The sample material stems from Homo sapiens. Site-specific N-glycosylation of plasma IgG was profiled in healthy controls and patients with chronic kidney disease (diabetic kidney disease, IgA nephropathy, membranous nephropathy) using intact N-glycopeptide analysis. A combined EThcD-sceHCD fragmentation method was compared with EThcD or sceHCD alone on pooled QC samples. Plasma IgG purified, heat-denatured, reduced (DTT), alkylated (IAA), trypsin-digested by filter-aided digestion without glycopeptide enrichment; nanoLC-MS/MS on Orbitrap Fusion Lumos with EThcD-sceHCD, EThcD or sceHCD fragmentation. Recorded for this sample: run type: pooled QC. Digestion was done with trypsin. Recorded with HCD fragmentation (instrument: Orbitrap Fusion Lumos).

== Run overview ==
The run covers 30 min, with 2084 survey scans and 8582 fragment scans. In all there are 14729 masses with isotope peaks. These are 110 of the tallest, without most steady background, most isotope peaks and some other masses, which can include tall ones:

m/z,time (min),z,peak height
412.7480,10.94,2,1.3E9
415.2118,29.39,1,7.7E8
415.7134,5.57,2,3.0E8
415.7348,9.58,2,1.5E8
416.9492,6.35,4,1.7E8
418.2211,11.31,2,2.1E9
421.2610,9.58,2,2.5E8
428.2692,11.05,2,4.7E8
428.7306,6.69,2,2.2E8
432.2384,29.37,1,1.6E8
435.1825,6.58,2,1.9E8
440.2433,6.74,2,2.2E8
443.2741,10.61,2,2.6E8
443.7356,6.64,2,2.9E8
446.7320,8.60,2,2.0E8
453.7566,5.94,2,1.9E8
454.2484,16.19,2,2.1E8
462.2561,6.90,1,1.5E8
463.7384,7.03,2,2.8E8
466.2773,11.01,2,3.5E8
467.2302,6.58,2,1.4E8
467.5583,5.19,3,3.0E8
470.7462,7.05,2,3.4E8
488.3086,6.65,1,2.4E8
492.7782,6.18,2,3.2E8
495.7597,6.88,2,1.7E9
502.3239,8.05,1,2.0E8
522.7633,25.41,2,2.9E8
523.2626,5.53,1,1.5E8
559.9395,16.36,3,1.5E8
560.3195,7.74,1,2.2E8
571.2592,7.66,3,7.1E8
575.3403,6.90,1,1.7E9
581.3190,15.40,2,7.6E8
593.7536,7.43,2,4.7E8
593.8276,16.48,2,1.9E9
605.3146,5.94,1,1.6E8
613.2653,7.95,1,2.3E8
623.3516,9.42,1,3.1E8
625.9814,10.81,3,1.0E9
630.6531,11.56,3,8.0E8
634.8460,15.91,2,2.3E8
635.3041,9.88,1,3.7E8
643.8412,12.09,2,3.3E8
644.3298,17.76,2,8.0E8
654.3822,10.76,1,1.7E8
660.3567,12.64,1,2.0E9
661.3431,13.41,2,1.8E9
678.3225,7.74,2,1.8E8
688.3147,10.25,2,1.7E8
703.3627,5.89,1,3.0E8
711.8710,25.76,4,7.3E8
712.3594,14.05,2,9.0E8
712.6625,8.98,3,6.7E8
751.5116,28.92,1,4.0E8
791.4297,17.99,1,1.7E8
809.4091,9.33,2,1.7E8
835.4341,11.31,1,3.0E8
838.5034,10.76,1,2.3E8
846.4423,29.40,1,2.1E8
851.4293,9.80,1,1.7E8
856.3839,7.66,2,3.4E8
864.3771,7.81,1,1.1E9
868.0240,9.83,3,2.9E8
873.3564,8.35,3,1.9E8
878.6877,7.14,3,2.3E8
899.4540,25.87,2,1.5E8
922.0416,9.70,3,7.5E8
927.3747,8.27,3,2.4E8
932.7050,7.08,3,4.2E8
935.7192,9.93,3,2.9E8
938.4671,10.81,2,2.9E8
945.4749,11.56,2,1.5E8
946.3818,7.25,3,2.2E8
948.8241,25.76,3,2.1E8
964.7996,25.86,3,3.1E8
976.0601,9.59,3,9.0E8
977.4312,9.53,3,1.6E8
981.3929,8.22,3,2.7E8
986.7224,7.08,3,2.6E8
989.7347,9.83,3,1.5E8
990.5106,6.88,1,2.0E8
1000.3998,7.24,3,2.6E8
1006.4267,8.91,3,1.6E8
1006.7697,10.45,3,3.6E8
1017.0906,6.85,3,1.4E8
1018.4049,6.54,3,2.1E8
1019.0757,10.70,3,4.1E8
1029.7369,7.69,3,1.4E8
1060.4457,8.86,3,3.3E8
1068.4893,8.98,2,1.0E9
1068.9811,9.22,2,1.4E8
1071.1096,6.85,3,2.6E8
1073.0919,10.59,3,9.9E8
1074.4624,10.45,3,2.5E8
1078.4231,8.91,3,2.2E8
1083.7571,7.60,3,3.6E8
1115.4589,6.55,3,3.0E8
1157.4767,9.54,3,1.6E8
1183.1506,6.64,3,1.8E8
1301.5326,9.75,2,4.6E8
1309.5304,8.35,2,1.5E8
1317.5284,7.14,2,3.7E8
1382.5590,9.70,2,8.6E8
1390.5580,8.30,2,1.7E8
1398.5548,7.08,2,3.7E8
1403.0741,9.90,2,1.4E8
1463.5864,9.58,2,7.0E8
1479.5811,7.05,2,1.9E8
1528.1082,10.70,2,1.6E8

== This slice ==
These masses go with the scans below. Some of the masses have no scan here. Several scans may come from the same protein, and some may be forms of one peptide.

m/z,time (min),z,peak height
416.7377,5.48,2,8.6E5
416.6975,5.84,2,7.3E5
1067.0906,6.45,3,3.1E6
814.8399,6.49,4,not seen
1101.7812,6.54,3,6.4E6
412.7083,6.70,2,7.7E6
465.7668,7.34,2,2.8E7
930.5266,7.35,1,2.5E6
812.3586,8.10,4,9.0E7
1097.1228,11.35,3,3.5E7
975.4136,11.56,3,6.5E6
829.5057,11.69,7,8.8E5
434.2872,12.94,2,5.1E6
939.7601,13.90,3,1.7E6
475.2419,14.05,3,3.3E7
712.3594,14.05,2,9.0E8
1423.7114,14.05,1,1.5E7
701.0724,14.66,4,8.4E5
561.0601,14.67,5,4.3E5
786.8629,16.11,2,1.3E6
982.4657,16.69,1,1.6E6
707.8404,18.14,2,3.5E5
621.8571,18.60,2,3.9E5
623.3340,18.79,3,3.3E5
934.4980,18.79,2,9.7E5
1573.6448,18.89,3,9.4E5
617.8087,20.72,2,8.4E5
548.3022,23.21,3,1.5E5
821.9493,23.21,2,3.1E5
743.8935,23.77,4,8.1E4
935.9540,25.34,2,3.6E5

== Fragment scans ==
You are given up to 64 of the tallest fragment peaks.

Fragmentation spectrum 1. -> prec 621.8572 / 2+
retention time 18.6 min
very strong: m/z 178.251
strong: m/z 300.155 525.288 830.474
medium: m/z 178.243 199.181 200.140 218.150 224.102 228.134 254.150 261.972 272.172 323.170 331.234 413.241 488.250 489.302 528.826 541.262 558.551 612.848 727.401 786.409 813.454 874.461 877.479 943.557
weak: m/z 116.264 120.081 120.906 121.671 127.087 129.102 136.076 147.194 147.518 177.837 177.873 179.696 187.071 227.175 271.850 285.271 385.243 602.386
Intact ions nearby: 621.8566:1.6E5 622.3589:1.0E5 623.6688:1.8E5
Ion assignments:
mz,ion
218.150,y2 +AK
331.234,y3 +I
489.302,y5 +GT
602.386,y6 +L
830.474,y8 +NN
943.557,y9 +I
528.826,y10^2 +L
187.071,b2 +AD
300.155,b3 +L
413.241,b4 +I
129.102,y1-H2O
200.140,y2-H2O
813.454,y8-NH3
385.243,a4
612.848,parent-H2O^2
Rank 1: ADLINNLGTIAK, probability 99%
Source protein: Heat shock protein HSP 90-alpha A2 (HSP90AA2P, Q14568) (or a close relative)

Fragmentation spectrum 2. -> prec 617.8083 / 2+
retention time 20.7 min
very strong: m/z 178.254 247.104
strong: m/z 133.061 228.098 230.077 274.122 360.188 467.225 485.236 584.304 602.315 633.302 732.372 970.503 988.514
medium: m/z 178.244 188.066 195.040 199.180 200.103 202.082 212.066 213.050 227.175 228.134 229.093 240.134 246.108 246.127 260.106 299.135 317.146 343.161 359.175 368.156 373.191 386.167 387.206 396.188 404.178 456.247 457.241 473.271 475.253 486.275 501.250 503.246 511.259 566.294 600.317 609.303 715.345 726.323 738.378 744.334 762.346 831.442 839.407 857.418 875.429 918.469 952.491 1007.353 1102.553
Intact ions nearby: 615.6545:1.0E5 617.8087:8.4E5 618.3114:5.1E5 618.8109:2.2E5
Ion assignments:
mz,ion
133.061,y1 +N
247.104,y2 +N
360.188,y3 +L
473.271,y4 +L
633.302,y5 +C(+57.02)
732.372,y6 +V
831.442,y7 +V
918.469,y8 +S
246.108,b3 +SGT
317.146,b4 +A
404.178,b5 +S
503.246,b6 +V
602.315,b7 +V
762.346,b8 +C(+57.02)
875.429,b9 +L
988.514,b10 +L
1102.553,b11 +N
229.093,y2-H2O
230.077,y2-NH3
343.161,y3-NH3
456.247,y4-NH3
715.345,y6-NH3
228.098,b3-H2O
299.135,b4-H2O
386.167,b5-H2O
485.236,b6-H2O
584.304,b7-H2O
744.334,b8-H2O
857.418,b9-H2O
970.503,b10-H2O
475.253,a6
199.180,internal LL-CO
227.175,internal LL
228.134,internal LN
246.127,internal C(+57.02)L-CO
260.106,internal VC(+57.02)
274.122,internal C(+57.02)L
359.175,internal VVC(+57.02)
373.191,internal VC(+57.02)L
387.206,internal C(+57.02)LL
486.275,internal VC(+57.02)LL
501.250,internal C(+57.02)LLN
Rank 1: SGTASVVC(+57.02)LLNN, probability 99%
Source protein: Immunoglobulin kappa light chain (P0DOX7) (or a close relative)

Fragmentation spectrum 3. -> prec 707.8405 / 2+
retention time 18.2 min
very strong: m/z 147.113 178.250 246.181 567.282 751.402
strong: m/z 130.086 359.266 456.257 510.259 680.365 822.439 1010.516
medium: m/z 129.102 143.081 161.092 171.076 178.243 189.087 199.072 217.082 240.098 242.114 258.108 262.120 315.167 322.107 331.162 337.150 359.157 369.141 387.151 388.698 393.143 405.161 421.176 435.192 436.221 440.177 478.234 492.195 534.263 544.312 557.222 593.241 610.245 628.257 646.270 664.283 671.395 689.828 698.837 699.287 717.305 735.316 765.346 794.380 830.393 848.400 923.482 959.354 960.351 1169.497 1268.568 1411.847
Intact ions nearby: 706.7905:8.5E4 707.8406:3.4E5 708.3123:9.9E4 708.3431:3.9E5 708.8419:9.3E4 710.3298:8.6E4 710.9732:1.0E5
Ion assignments:
mz,ion
147.113,y1 +K
246.181,y2 +V
359.266,y3 +L
510.259,y4 +C(+47.98)
567.282,y5 +G
680.365,y6 +L
751.402,y7 +A
822.439,y8 +A
923.482,y9 +T
1010.516,y10 +S
189.087,b2 +ST
405.161,b4 +SE
492.195,b5 +S
593.241,b6 +T
664.283,b7 +A
735.316,b8 +A
848.400,b9 +L
1169.497,b12 +GC(+47.98)L
1268.568,b13 +V
129.102,y1-H2O
130.086,y1-NH3
171.076,b2-H2O
258.108,b3-H2O
387.151,b4-H2O
646.270,b7-H2O
717.305,b8-H2O
830.393,b9-H2O
161.092,a2
698.837,parent-H2O^2
143.081,internal AA
199.072,internal SE-H2O
217.082,internal SE
322.107,internal LGC(+47.98)
331.162,internal STAA
393.143,internal ALGC(+47.98)
421.176,internal GC(+47.98)LV
435.192,internal LGC(+47.98)L
Rank 1: STSESTAALGC(+47.98)LVK, probability 90%
Source protein: Immunoglobulin heavy constant gamma 2 (IGHG2, P01859) (or a close relative)

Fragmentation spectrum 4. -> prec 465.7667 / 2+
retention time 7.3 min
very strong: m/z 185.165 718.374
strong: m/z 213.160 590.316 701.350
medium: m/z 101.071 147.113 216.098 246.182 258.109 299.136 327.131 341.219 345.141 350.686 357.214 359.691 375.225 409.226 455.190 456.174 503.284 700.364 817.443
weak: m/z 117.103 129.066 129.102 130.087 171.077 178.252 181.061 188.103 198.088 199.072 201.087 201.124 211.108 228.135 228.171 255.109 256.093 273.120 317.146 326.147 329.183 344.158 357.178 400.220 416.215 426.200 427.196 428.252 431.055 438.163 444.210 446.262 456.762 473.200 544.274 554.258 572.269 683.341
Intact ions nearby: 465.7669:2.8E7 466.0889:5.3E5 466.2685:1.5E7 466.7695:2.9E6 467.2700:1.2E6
Ion assignments:
mz,ion
147.113,y1 +K
246.182,y2 +V
375.225,y3 +E
446.262,y4 +A
503.284,y5 +G
590.316,y6 +S
718.374,y7 +Q
359.691,y7^2
817.443,y8 +V
409.226,y8^2
213.160,b2 +LV
341.219,b3 +Q
428.252,b4 +S
129.102,y1-H2O
130.087,y1-NH3
228.171,y2-H2O
357.214,y3-H2O
700.364,y7-H2O
701.350,y7-NH3
350.686,y7-H2O^2
400.220,y8-H2O^2
185.165,a2
456.762,parent-H2O^2
129.066,internal GA
188.103,internal QS-CO
198.088,internal QS-H2O
201.087,internal AE
216.098,internal QS
228.135,internal VQ
255.109,internal QSG-H2O
258.109,internal GAE
273.120,internal QSG
344.158,internal QSGA
345.141,internal SGAE
357.178,internal GAEV
101.071,Q immonium
Rank 1: LVQSGAEVK, probability 99%
Source protein: Immunoglobulin heavy variable 1-18 (IGHV1-18, A0A0C4DH31) (or a close relative)

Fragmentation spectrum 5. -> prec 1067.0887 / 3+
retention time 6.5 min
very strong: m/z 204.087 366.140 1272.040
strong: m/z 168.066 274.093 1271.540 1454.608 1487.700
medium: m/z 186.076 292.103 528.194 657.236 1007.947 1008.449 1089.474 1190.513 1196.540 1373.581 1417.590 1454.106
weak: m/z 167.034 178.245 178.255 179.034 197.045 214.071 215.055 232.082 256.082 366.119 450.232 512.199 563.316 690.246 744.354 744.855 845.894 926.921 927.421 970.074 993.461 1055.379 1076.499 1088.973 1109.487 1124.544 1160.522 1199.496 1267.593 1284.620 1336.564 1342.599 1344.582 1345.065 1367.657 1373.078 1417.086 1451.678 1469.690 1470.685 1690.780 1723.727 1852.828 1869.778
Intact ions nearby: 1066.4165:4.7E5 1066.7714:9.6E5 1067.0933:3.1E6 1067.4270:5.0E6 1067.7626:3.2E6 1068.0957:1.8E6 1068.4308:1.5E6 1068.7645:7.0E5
Ion assignments:
mz,ion
450.232,y4
563.316,y5 +I
168.066,HexNAc-2H2O
186.076,HexNAc-H2O
204.087,HexNAc
274.093,NeuAc-H2O
292.103,NeuAc
366.140,HexHexNAc
512.199,HexHexNAcFuc
528.194,Hex2HexNAc
657.236,HexHexNAcNeuAc
993.461,Y0
1196.540,Y1
1342.599,Y1+Fuc
1723.727,Y4
Rank 1: NNSDISSTR, glycosylated (about 2206 Da of glycan, composition uncertain), probability 90%
Source protein: Immunoglobulin heavy constant mu (IGHM, P01871)

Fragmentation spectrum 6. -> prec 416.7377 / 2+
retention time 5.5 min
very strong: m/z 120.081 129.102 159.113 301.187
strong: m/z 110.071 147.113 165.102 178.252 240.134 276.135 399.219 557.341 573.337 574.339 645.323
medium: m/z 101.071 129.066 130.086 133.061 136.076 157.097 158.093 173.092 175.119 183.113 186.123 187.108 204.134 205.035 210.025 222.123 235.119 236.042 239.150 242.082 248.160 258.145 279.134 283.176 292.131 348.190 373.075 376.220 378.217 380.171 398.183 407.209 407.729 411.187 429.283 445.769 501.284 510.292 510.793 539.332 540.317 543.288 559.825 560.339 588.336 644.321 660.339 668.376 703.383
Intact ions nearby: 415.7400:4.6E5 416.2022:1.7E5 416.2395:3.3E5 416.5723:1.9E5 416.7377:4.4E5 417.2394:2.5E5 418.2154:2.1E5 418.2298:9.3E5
Ion assignments:
mz,ion
147.113,y1 +K
204.134,y2 +G
301.187,y3 +P
429.283,y4 +K
557.341,y5 +Q
276.135,b2 +FQ
129.102,y1-H2O
130.086,y1-NH3
186.123,y2-H2O
187.108,y2-NH3
283.176,y3-H2O
540.317,y5-NH3
668.376,y6-NH3
407.729,parent-H2O^2
101.071,Q immonium
120.081,F immonium
Rank 1: FQQKPGK, probability 99%
Source protein: Immunoglobulin kappa variable 1D-17 (IGKV1D-17, A0A075B6S4) (or a close relative)

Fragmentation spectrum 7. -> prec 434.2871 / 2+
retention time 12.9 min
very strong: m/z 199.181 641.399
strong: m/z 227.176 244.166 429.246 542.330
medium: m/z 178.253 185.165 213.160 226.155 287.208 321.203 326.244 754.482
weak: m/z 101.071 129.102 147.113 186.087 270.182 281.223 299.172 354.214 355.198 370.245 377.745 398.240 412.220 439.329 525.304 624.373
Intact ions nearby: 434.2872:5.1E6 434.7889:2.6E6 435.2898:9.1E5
Ion assignments:
mz,ion
147.113,y1 +K
641.399,y6
321.203,y6^2
754.482,y7 +I
377.745,y7^2
227.176,b2 +II
129.102,y1-H2O
624.373,y6-NH3
199.181,a2
Rank 1: IIIAPVNK, probability 25%
Source protein: Cubilin (CUBN, O60494), if the peptide is right

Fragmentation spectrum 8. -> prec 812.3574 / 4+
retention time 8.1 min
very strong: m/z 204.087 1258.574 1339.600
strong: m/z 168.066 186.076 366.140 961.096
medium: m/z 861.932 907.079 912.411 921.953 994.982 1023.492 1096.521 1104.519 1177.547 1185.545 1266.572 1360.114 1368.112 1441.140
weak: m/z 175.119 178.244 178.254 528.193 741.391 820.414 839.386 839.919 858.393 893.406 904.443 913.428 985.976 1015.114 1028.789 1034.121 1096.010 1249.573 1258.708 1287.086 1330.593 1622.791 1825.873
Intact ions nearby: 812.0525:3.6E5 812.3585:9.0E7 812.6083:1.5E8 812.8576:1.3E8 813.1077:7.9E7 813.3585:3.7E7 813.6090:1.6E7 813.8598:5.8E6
Ion assignments: none made
Rank 1: unassigned

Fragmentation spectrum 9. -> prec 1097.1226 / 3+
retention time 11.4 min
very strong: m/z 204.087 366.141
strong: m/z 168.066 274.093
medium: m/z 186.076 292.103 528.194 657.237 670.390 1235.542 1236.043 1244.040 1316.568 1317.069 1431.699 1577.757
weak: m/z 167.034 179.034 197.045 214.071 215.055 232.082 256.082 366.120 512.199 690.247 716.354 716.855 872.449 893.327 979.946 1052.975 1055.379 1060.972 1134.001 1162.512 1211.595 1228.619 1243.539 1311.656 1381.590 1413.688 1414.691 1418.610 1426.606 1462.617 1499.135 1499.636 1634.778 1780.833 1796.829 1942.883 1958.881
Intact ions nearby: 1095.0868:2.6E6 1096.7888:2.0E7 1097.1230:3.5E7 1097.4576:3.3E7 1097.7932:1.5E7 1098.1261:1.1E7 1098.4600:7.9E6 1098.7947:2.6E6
Ion assignments:
mz,ion
670.390,y6
872.449,y8 +SD
168.066,HexNAc-2H2O
186.076,HexNAc-H2O
204.087,HexNAc
274.093,NeuAc-H2O
292.103,NeuAc
366.141,HexHexNAc
512.199,HexHexNAcFuc
528.194,Hex2HexNAc
657.237,HexHexNAcNeuAc
716.354,Y1^2
979.946,Y4^2
1060.972,Y5^2
1228.619,Y0
1431.699,Y1
1577.757,Y1+Fuc
1634.778,Y2
1780.833,Y2+Fuc
1796.829,Y3
1958.881,Y4
716.855,Y1^2 M+1
Rank 1: EN(+2059.73)ISDPTSPLR with an M+1 precursor, probability 90%
Source protein: Immunoglobulin J chain (JCHAIN, P01591)

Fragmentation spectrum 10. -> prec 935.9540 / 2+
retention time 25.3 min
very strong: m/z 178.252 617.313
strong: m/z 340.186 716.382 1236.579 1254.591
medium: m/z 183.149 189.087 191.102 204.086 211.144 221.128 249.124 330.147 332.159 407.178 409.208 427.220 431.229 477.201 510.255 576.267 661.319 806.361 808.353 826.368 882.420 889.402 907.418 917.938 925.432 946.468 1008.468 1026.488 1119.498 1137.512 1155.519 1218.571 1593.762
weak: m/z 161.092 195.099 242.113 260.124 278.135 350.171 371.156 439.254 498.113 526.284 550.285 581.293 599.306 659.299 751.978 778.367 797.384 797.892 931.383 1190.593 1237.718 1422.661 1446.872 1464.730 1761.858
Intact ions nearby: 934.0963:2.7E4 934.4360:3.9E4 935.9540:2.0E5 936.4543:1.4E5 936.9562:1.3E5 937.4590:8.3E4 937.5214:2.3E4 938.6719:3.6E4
Ion assignments: none made
Rank 1: unknown

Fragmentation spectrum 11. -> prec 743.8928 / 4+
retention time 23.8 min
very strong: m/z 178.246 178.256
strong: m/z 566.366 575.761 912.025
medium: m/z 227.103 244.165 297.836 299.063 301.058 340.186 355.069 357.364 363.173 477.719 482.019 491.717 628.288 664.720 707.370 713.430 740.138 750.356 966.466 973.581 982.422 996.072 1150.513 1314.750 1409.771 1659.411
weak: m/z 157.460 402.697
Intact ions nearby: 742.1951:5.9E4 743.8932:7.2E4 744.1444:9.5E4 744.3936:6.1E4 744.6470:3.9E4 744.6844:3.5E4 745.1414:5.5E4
Ion assignments:
mz,ion
244.165,y2 +PK
566.366,y5 +PPK
713.430,y6 +F
973.581,y8 +FL
912.025,y17^2
996.072,y19^2 +PA
628.288,b5
363.173,b6^2 +P
982.422,b8 +PC(+57.02)
491.717,b8^2
1150.513,b10 +PA
575.761,b10^2
402.697,b7-H2O^2
340.186,internal PEL
Rank 1: KTHTC(+57.02)PPC(+57.02)PAPELLGGPSVFLFPPKPK, probability 90%
Source protein: Immunoglobulin gamma-1 heavy chain (P0DOX5) (or a close relative)

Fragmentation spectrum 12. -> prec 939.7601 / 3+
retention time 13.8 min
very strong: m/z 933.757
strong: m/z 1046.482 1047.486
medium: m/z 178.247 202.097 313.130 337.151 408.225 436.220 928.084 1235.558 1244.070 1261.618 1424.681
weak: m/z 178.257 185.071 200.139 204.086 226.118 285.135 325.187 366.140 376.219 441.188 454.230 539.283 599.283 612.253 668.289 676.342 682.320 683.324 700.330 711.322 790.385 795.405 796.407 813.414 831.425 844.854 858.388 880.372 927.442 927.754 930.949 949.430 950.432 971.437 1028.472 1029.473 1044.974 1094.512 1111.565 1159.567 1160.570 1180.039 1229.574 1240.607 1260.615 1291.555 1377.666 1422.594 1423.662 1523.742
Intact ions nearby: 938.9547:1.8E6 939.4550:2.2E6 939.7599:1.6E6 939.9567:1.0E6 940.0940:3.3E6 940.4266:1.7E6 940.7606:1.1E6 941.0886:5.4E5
Ion assignments:
mz,ion
376.219,y3 +TQK
539.283,y4 +Y
676.342,y5 +H
790.385,y6 +N
927.442,y7 +H
1111.565,y9 +AL
1240.607,y10 +E
1377.666,y11 +H
971.437,y16^2
1044.974,y17^2 +F
1094.512,y18^2 +V
1180.039,y20^2 +GN
1244.070,y21^2 +Q
1235.558,y21-NH3^2
313.130,b2-H2O
441.188,b3-H2O
612.253,b5-H2O
711.322,b6-H2O
858.388,b7-H2O
1291.555,b11-H2O
1422.594,b12-H2O
844.854,b14-H2O^2
880.372,b15-H2O^2
933.757,parent-H2O^3
Rank 1: W(+15.99)QQGNVFSC(+57.02)SVMHEALHNHYTQK, probability 70% or QW(+15.99)QGNVFSC(+57.02)SVMHEALHNHYTQK, probability 5%
Source protein: Immunoglobulin gamma-1 heavy chain (P0DOX5) (or a close relative), if the peptide is right

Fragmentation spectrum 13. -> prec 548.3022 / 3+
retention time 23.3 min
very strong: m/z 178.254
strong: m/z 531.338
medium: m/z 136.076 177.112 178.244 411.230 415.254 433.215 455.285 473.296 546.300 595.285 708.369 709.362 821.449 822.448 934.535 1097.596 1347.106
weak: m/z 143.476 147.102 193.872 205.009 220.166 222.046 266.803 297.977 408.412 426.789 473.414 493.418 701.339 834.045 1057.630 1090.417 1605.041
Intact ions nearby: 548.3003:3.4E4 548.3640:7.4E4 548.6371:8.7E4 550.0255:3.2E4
Ion assignments:
mz,ion
433.215,y4
546.300,y5 +L
709.362,y6 +Y
822.448,y7 +I
595.285,b6
708.369,b7 +L
821.449,b8 +L
934.535,b9 +I
1097.596,b10 +Y
136.076,Y immonium
Rank 1: PGQSPQLLIYLGSNR, probability 90%
Source protein: Immunoglobulin kappa variable 2D-28 (IGKV2D-28, P01615)

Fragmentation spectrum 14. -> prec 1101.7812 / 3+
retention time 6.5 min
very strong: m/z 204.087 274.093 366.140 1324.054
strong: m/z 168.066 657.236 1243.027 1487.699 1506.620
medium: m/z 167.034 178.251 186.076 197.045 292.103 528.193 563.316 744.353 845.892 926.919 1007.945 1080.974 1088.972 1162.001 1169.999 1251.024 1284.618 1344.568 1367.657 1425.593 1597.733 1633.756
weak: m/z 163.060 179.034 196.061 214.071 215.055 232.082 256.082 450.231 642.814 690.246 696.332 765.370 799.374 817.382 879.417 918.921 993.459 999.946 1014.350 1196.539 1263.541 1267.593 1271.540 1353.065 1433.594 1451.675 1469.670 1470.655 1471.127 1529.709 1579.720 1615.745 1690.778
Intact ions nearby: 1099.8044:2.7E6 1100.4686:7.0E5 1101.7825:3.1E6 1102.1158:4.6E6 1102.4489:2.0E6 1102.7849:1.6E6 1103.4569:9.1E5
Ion assignments:
mz,ion
450.231,y4
563.316,y5 +I
765.370,y7 +SD
879.417,y8 +N
993.459,y9 +N
817.382,b7-H2O
168.066,HexNAc-2H2O
186.076,HexNAc-H2O
204.087,HexNAc
274.093,NeuAc-H2O
292.103,NeuAc
366.140,HexHexNAc
528.193,Hex2HexNAc
642.814,Y0^2
657.236,HexHexNAcNeuAc
744.353,Y1^2
845.892,Y2^2
918.921,Y2+Fuc^2
926.919,Y3^2
1007.945,Y4^2
1088.972,Y5^2
1284.618,Y0
1487.699,Y1
1633.756,Y1+Fuc
1690.778,Y2
Rank 1: YKN(+2018.71)NSDISSTR, probability 90%
Source protein: Immunoglobulin heavy constant mu (IGHM, P01871)

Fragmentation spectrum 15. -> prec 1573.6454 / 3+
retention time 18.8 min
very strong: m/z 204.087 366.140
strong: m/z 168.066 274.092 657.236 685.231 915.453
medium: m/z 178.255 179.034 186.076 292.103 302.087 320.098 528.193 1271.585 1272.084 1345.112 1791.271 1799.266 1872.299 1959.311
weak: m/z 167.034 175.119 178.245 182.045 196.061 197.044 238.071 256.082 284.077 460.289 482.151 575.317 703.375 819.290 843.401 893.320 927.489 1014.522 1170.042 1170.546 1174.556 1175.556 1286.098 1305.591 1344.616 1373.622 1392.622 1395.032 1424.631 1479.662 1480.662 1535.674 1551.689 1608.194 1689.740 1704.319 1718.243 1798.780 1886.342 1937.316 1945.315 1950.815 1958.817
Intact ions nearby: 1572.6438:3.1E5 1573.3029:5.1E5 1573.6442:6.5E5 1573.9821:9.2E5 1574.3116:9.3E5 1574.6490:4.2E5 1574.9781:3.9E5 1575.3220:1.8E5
Ion assignments:
mz,ion
175.119,y1 +R
460.289,y4 +TAI
575.317,y5 +D
703.375,y6 +Q
915.453,y8 +PD
1014.522,y9 +V
1174.556,y10 +C(+57.02)
1305.591,y11 +M
1392.622,y12 +S
1479.662,y13 +S
1424.631,b13
843.401,b8-NH3
168.066,HexNAc-2H2O
186.076,HexNAc-H2O
204.087,HexNAc
366.140,HexHexNAc
528.193,Hex2HexNAc
1170.042,Y0^2
1271.585,Y1^2
1344.616,Y1+Fuc^2
1170.546,Y0^2 M+1
1175.556,y10 M+1
1272.084,Y1^2 M+1
1480.662,y13 M+1
Rank 1: GLTFQQNASSMC(+57.02)VPDQDTAIR, glycosylated (about 2378 Da of glycan, composition uncertain), taking the precursor as the M+2 isotope peak, probability 90%
Source protein: Immunoglobulin heavy constant mu (IGHM, P01871) (or a close relative)

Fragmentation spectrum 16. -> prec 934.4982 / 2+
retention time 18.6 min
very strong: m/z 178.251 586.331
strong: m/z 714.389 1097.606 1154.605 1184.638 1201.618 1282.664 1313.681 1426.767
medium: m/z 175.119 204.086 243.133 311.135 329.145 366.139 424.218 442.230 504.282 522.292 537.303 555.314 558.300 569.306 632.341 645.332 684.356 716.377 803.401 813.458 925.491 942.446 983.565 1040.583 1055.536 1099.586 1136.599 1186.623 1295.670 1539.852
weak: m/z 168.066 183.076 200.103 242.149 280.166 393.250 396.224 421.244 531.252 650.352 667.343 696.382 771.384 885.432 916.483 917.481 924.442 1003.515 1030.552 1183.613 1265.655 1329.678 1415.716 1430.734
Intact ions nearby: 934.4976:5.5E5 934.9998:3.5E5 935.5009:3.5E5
Ion assignments:
mz,ion
175.119,y1 +R
558.300,y6
645.332,y7 +S
716.377,y8 +A
803.401,y9 +S
916.483,y10 +L
1003.515,y11 +S
1201.618,y13 +PT
1329.678,y14 +Q
1430.734,y15 +T
1183.613,y13-H2O
421.244,b4-NH3
522.292,b5-NH3
650.352,b6-NH3
925.491,parent-H2O^2
917.481,y10 M+1
Rank 1: QPVLTQPTSLSASPGASAR, probability 90%
Source protein: Immunoglobulin lambda variable 5-39 (IGLV5-39, A0A0G2JS06)

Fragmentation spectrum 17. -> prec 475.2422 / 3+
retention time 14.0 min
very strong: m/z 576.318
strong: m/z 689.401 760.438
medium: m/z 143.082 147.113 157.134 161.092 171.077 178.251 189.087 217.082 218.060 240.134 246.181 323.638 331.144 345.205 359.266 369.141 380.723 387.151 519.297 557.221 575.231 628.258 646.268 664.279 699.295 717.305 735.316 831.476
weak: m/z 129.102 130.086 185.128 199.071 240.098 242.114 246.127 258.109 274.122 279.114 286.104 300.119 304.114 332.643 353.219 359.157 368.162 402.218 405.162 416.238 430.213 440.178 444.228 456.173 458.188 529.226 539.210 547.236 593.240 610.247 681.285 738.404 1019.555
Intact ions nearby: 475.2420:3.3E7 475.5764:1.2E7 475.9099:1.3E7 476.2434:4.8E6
Relative to scan 3, this peptide measures about 9.04 Da heavier. The peaks in common include that scan's b2, b4, b6, b7, b8, y1, y2 and y3. Moved by the same mass: that scan's y4 to 519.297, y5 to 576.318, y6 to 689.401, y7 to 760.438, y8 to 831.476.
Ion assignments:
mz,ion
147.113,y1 +K
246.181,y2 +V
359.266,y3 +L
519.297,y4 +C(+57.02)
576.318,y5 +G
689.401,y6 +L
345.205,y6^2
760.438,y7 +A
380.723,y7^2
831.476,y8 +A
416.238,y8^2
1019.555,y10 +ST
189.087,b2 +ST
405.162,b4 +SE
593.240,b6 +ST
664.279,b7 +A
735.316,b8 +A
129.102,y1-H2O
130.086,y1-NH3
171.077,b2-H2O
258.109,b3-H2O
387.151,b4-H2O
575.231,b6-H2O
646.268,b7-H2O
717.305,b8-H2O
161.092,a2
143.082,internal AA
157.134,internal AL-CO
185.128,internal AL
199.071,internal SE-H2O
217.082,internal SE
218.060,internal GC(+57.02)
246.127,internal C(+57.02)L-CO
274.122,internal C(+57.02)L
286.104,internal SES-H2O
304.114,internal SES
331.144,internal LGC(+57.02)
430.213,internal GC(+57.02)LV
444.228,internal LGC(+57.02)L
Rank 1: STSESTAALGC(+57.02)LVK, probability 99%
Source protein: Immunoglobulin heavy constant gamma 2 (IGHG2, P01859) (or a close relative)

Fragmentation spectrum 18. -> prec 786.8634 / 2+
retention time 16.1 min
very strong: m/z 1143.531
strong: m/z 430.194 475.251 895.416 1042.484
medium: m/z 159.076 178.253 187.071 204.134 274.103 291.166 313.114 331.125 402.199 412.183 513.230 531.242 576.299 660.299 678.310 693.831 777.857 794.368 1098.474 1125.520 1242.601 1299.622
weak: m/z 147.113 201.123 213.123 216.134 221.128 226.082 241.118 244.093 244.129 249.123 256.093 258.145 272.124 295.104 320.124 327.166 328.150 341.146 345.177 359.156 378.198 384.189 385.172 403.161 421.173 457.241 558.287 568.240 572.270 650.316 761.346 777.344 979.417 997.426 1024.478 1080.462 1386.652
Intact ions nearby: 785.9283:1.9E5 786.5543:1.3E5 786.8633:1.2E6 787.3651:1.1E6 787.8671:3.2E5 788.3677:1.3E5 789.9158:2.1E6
Ion assignments:
mz,ion
147.113,y1 +K
204.134,y2 +G
291.166,y3 +S
378.198,y4 +S
475.251,y5 +P
576.299,y6 +T
794.368,y7 +W(+31.99)
895.416,y8 +T
1042.484,y9 +F
1143.531,y10 +T
572.270,y10^2
1242.601,y11 +V
1299.622,y12 +G
650.316,y12^2
1386.652,y13 +S
693.831,y13^2
187.071,b2 +DA
274.103,b3 +S
331.125,b4 +G
430.194,b5 +V
531.242,b6 +T
678.310,b7 +F
997.426,b9 +TW(+31.99)
1098.474,b10 +T
457.241,y5-H2O
558.287,y6-H2O
777.344,y7-NH3
1024.478,y9-H2O
1125.520,y10-H2O
256.093,b3-H2O
313.114,b4-H2O
412.183,b5-H2O
513.230,b6-H2O
660.299,b7-H2O
761.346,b8-H2O
979.417,b9-H2O
1080.462,b10-H2O
159.076,a2
402.199,a5
777.857,parent-H2O^2
201.123,internal VT
221.128,internal TF-CO
244.129,internal SGV
249.123,internal TF
258.145,internal GVT
272.124,internal PSS
320.124,internal TW(+31.99)
345.177,internal SGVT
403.161,internal TW(+31.99)T-H2O
421.173,internal TW(+31.99)T
568.240,internal TFTW(+31.99)
Rank 1: DASGVTFTW(+31.99)TPSSGK, probability 90%
Source protein: Immunoglobulin heavy constant alpha 1 (IGHA1, P01876)

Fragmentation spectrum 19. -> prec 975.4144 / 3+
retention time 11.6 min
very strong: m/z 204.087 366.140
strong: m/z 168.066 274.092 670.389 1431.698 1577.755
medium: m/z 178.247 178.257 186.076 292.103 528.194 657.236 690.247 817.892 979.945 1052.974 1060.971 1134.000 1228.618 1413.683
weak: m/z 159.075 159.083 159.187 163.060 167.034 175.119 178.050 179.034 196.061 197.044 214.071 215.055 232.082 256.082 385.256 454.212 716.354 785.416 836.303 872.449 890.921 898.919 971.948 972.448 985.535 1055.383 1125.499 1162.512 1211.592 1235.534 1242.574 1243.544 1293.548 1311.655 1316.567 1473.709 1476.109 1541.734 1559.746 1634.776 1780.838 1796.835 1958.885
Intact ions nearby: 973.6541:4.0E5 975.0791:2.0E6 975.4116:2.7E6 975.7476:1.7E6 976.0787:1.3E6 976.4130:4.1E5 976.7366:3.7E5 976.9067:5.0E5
Ion assignments:
mz,ion
175.119,y1 +R
385.256,y3 +PL
670.389,y6 +PTS
785.416,y7 +D
872.449,y8 +S
985.535,y9 +I
168.066,HexNAc-2H2O
186.076,HexNAc-H2O
204.087,HexNAc
274.092,NeuAc-H2O
292.103,NeuAc
366.140,HexHexNAc
528.194,Hex2HexNAc
657.236,HexHexNAcNeuAc
716.354,Y1^2
817.892,Y2^2
890.921,Y2+Fuc^2
898.919,Y3^2
979.945,Y4^2
1060.971,Y5^2
1228.618,Y0
1431.698,Y1
1577.755,Y1+Fuc
1634.776,Y2
1780.838,Y2+Fuc
1796.835,Y3
1958.885,Y4
Rank 1: EN(+1694.60)ISDPTSPLR with an M+1 precursor, probability 90%
Source protein: Immunoglobulin J chain (JCHAIN, P01591)

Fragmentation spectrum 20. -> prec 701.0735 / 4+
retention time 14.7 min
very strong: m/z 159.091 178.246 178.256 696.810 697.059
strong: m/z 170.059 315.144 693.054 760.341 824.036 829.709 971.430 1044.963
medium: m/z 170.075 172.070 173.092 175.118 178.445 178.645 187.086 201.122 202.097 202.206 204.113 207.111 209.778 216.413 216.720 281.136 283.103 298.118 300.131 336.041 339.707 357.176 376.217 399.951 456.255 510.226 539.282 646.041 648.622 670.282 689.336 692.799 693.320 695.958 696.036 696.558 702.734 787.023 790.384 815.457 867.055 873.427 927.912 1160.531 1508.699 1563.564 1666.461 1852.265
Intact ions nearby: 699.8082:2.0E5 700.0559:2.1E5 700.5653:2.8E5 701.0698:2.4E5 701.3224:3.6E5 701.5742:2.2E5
Ion assignments:
mz,ion
376.217,y3 +TQK
539.282,y4 +Y
790.384,y6 +NH
689.336,y11^2
1508.699,y12 +M
927.912,y15^2 +C(+57.02)SV
971.430,y16^2 +S
1044.963,y17^2 +F
787.023,y20^3 +GNV
829.709,y21^3 +Q
315.144,b2 +WQ
298.118,b2-NH3
696.558,parent-H2O^4
696.810,parent-NH3^4
300.131,internal QGN
159.091,W immonium
697.059,parent-NH3^4 M+1
Rank 1: WQQGNVFSC(+57.02)SVMHEALHNHYTQK, probability 90%
Source protein: Immunoglobulin gamma-1 heavy chain (P0DOX5) (or a close relative)

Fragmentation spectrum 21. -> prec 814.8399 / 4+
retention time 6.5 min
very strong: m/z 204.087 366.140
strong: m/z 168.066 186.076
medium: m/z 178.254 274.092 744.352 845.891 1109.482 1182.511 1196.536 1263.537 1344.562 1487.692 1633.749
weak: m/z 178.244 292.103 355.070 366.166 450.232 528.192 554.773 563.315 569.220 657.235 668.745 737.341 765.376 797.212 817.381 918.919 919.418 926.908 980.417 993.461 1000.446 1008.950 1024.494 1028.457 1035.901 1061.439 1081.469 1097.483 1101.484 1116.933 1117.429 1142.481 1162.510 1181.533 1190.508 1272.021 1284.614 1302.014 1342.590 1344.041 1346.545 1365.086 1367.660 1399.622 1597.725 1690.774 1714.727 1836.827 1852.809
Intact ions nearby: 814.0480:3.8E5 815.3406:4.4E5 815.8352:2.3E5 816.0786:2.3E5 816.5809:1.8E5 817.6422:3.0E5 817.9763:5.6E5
Ion assignments:
mz,ion
450.232,y4
563.315,y5 +I
765.376,y7 +SD
993.461,y9 +NN
817.381,b7-H2O
168.066,HexNAc-2H2O
186.076,HexNAc-H2O
204.087,HexNAc
366.140,HexHexNAc
528.192,Hex2HexNAc
744.352,Y1^2
845.891,Y2^2
918.919,Y2+Fuc^2
926.908,Y3^2
1284.614,Y0
1487.692,Y1
1633.749,Y1+Fuc
1690.774,Y2
1836.827,Y2+Fuc
1852.809,Y3
919.418,Y2+Fuc^2 M+1
Rank 1: YKNNSDISSTR with an N-glycan of about 1972 Da, composition not settled, probability 90%
Source protein: Immunoglobulin heavy constant mu (IGHM, P01871)

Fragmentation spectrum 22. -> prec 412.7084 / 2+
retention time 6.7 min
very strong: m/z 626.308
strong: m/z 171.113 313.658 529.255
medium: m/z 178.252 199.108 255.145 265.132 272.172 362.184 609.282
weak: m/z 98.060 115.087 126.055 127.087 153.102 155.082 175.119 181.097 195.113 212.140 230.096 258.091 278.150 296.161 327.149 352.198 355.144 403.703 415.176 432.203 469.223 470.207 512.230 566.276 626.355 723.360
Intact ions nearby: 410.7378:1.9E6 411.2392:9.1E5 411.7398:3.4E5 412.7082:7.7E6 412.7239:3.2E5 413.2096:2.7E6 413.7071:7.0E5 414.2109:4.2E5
Ion assignments:
mz,ion
175.119,y1 +R
272.172,y2 +P
432.203,y3 +C(+57.02)
529.255,y4 +P
265.132,y4^2
626.308,y5 +P
313.658,y5^2
723.360,y6 +P
362.184,y6^2
199.108,b2 +TP
296.161,b3 +P
255.145,y2-NH3
415.176,y3-NH3
512.230,y4-NH3
609.282,y5-NH3
181.097,b2-H2O
278.150,b3-H2O
171.113,a2
403.703,parent-H2O^2
195.113,internal PP
230.096,internal PC(+57.02)-CO
258.091,internal PC(+57.02)
355.144,internal PPC(+57.02)
Rank 1: TPPPC(+57.02)PR, probability 99%
Source protein: Immunoglobulin heavy constant gamma 3 (IGHG3, P01860)

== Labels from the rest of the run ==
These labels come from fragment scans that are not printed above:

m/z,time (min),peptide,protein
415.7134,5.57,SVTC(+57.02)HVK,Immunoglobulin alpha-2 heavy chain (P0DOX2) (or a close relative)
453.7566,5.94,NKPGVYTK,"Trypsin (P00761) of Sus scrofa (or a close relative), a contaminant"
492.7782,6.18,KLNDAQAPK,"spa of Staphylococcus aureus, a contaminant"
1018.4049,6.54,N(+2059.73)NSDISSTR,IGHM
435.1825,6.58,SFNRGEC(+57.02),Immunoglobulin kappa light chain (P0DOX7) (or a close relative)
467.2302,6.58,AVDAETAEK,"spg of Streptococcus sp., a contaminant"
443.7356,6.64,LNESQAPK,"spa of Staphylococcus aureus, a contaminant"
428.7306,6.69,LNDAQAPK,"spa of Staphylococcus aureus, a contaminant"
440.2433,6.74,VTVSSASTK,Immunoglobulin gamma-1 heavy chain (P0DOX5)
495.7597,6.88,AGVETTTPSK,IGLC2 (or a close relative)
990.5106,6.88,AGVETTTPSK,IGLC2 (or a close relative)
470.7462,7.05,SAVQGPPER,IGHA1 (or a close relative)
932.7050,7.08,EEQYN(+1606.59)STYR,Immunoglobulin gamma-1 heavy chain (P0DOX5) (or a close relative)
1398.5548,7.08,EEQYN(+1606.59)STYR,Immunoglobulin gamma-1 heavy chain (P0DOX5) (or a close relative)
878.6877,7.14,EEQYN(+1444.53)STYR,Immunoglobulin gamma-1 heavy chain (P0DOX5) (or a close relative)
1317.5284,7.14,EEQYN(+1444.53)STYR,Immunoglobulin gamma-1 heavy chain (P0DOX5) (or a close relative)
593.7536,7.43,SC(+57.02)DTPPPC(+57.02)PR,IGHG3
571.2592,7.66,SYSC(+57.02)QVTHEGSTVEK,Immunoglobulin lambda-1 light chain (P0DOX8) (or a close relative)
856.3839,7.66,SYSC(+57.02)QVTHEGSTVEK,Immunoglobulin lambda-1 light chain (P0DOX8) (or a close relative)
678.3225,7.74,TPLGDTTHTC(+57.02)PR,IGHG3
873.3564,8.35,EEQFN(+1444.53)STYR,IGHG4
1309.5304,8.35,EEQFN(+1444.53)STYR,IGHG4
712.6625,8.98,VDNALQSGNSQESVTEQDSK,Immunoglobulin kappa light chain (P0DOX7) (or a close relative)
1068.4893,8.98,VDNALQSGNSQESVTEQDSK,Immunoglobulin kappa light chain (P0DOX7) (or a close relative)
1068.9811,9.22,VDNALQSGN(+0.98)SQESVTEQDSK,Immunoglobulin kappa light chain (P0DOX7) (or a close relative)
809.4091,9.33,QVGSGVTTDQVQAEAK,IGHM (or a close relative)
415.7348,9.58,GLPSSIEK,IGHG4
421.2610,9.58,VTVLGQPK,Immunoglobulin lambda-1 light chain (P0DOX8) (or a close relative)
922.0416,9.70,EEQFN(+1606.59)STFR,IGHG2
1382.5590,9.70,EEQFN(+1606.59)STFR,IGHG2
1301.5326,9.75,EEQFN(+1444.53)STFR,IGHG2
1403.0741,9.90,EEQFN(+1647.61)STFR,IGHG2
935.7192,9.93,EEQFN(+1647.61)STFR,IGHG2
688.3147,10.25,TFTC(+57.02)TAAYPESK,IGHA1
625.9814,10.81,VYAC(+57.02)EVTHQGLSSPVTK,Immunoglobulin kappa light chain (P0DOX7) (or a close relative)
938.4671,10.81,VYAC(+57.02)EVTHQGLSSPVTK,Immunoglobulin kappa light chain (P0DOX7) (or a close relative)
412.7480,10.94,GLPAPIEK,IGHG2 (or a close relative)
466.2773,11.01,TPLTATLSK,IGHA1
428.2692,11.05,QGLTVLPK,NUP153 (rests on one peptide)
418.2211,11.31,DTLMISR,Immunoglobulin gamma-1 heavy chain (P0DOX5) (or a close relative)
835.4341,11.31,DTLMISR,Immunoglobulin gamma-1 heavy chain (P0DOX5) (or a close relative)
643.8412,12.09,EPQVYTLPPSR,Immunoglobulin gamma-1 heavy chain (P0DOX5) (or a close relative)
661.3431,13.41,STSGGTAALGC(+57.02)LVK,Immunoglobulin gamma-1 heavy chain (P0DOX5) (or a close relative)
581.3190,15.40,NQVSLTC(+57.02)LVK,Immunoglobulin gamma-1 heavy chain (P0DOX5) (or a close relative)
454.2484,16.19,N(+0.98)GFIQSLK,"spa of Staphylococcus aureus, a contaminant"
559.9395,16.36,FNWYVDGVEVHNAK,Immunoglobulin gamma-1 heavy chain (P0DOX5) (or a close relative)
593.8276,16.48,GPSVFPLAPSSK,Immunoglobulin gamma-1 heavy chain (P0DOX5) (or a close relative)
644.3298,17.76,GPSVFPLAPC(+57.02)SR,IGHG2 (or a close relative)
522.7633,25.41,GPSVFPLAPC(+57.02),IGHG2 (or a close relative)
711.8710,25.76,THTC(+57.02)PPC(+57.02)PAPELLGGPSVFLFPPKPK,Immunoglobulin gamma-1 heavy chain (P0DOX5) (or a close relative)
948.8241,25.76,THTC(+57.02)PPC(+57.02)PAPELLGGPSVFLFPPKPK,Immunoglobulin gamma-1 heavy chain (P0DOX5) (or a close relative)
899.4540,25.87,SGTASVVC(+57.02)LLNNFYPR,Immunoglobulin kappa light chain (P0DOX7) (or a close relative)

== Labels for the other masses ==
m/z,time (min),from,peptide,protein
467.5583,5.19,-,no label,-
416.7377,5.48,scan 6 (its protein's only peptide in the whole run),FQQKPGK,IGKV1D-17 (or a close relative) (rests on one peptide)
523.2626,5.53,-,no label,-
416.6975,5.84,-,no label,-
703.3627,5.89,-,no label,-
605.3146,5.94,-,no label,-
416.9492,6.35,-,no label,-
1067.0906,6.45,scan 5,"NNSDISSTR, glycosylated (about 2206 Da of glycan, composition uncertain)",IGHM
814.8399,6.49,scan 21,YKNNSDISSTR plus an N-glycan near 1972 Da; its composition is open,IGHM
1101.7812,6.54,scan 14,YKN(+2018.71)NSDISSTR,IGHM
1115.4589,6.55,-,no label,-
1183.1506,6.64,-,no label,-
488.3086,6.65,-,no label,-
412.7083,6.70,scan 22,TPPPC(+57.02)PR,IGHG3
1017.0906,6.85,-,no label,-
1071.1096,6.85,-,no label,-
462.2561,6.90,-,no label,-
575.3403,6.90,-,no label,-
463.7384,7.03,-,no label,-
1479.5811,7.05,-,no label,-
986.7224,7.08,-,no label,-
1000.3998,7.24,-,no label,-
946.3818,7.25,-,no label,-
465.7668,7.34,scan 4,LVQSGAEVK,IGHV1-18 (or a close relative)
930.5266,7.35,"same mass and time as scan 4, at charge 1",LVQSGAEVK,IGHV1-18 (or a close relative)
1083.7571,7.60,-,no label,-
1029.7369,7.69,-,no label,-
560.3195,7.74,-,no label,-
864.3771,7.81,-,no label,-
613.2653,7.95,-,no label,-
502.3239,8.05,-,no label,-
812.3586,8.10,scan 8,no label,-
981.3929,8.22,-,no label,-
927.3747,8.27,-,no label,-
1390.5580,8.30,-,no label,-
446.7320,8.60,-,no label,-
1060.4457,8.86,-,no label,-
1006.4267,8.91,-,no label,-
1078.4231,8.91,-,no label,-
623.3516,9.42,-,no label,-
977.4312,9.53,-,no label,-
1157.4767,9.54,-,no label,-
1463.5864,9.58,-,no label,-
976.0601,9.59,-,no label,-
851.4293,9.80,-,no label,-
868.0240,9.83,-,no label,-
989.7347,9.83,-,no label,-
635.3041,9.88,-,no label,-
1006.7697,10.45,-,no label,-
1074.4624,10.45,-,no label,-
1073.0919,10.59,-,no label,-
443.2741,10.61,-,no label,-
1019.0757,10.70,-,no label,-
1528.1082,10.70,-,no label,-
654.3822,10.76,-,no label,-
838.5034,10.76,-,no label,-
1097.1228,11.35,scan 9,EN(+2059.73)ISDPTSPLR with an M+1 precursor,JCHAIN
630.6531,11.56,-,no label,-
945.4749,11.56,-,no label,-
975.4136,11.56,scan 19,EN(+1694.60)ISDPTSPLR with an M+1 precursor,JCHAIN
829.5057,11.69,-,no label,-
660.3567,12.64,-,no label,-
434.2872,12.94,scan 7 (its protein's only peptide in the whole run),IIIAPVNK (only a guess),"CUBN, if the peptide is right (rests on one peptide)"
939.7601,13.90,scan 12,W(+15.99)QQGNVFSC(+57.02)SVMHEALHNHYTQK (uncertain),"Immunoglobulin gamma-1 heavy chain (P0DOX5) (or a close relative), if the peptide is right"
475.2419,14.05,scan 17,STSESTAALGC(+57.02)LVK,IGHG2 (or a close relative)
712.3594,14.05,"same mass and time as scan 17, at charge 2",STSESTAALGC(+57.02)LVK,IGHG2 (or a close relative)
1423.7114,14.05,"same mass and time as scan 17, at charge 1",STSESTAALGC(+57.02)LVK,IGHG2 (or a close relative)
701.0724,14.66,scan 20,WQQGNVFSC(+57.02)SVMHEALHNHYTQK,Immunoglobulin gamma-1 heavy chain (P0DOX5) (or a close relative)
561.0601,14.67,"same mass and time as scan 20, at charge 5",WQQGNVFSC(+57.02)SVMHEALHNHYTQK,Immunoglobulin gamma-1 heavy chain (P0DOX5) (or a close relative)
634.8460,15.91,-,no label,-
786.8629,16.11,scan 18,DASGVTFTW(+31.99)TPSSGK,IGHA1
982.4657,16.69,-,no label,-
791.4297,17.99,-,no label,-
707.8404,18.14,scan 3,STSESTAALGC(+47.98)LVK,IGHG2 (or a close relative)
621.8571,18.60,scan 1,ADLINNLGTIAK,HSP90AA2P (or a close relative)
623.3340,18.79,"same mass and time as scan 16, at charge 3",QPVLTQPTSLSASPGASAR,IGLV5-39
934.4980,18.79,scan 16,QPVLTQPTSLSASPGASAR,IGLV5-39
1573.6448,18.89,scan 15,"GLTFQQNASSMC(+57.02)VPDQDTAIR plus an N-glycan near 2378 Da; its composition is open, taking the precursor as the M+2 isotope peak",IGHM (or a close relative)
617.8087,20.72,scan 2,SGTASVVC(+57.02)LLNN,Immunoglobulin kappa light chain (P0DOX7) (or a close relative)
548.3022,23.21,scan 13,PGQSPQLLIYLGSNR,IGKV2D-28
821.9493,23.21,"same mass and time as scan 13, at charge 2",PGQSPQLLIYLGSNR,IGKV2D-28
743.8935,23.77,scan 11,KTHTC(+57.02)PPC(+57.02)PAPELLGGPSVFLFPPKPK,Immunoglobulin gamma-1 heavy chain (P0DOX5) (or a close relative)
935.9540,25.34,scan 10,no label,-
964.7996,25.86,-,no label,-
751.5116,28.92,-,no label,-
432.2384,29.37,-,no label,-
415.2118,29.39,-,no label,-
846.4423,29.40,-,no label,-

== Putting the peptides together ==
- Scans 5, 14, 15 and 21: 3 peptides of Immunoglobulin heavy constant mu (IGHM, P01871). These scans cover residues 44-54 and 203-223 of its 474 residues. 1 of the peptides could also come from a close relative.
- Scans 11 and 20: 2 peptides of Immunoglobulin gamma-1 heavy chain (P0DOX5). These scans cover residues 224-250 and 419-441 of its 449 residues. Each could also come from a close relative. Scan 12 may belong here too.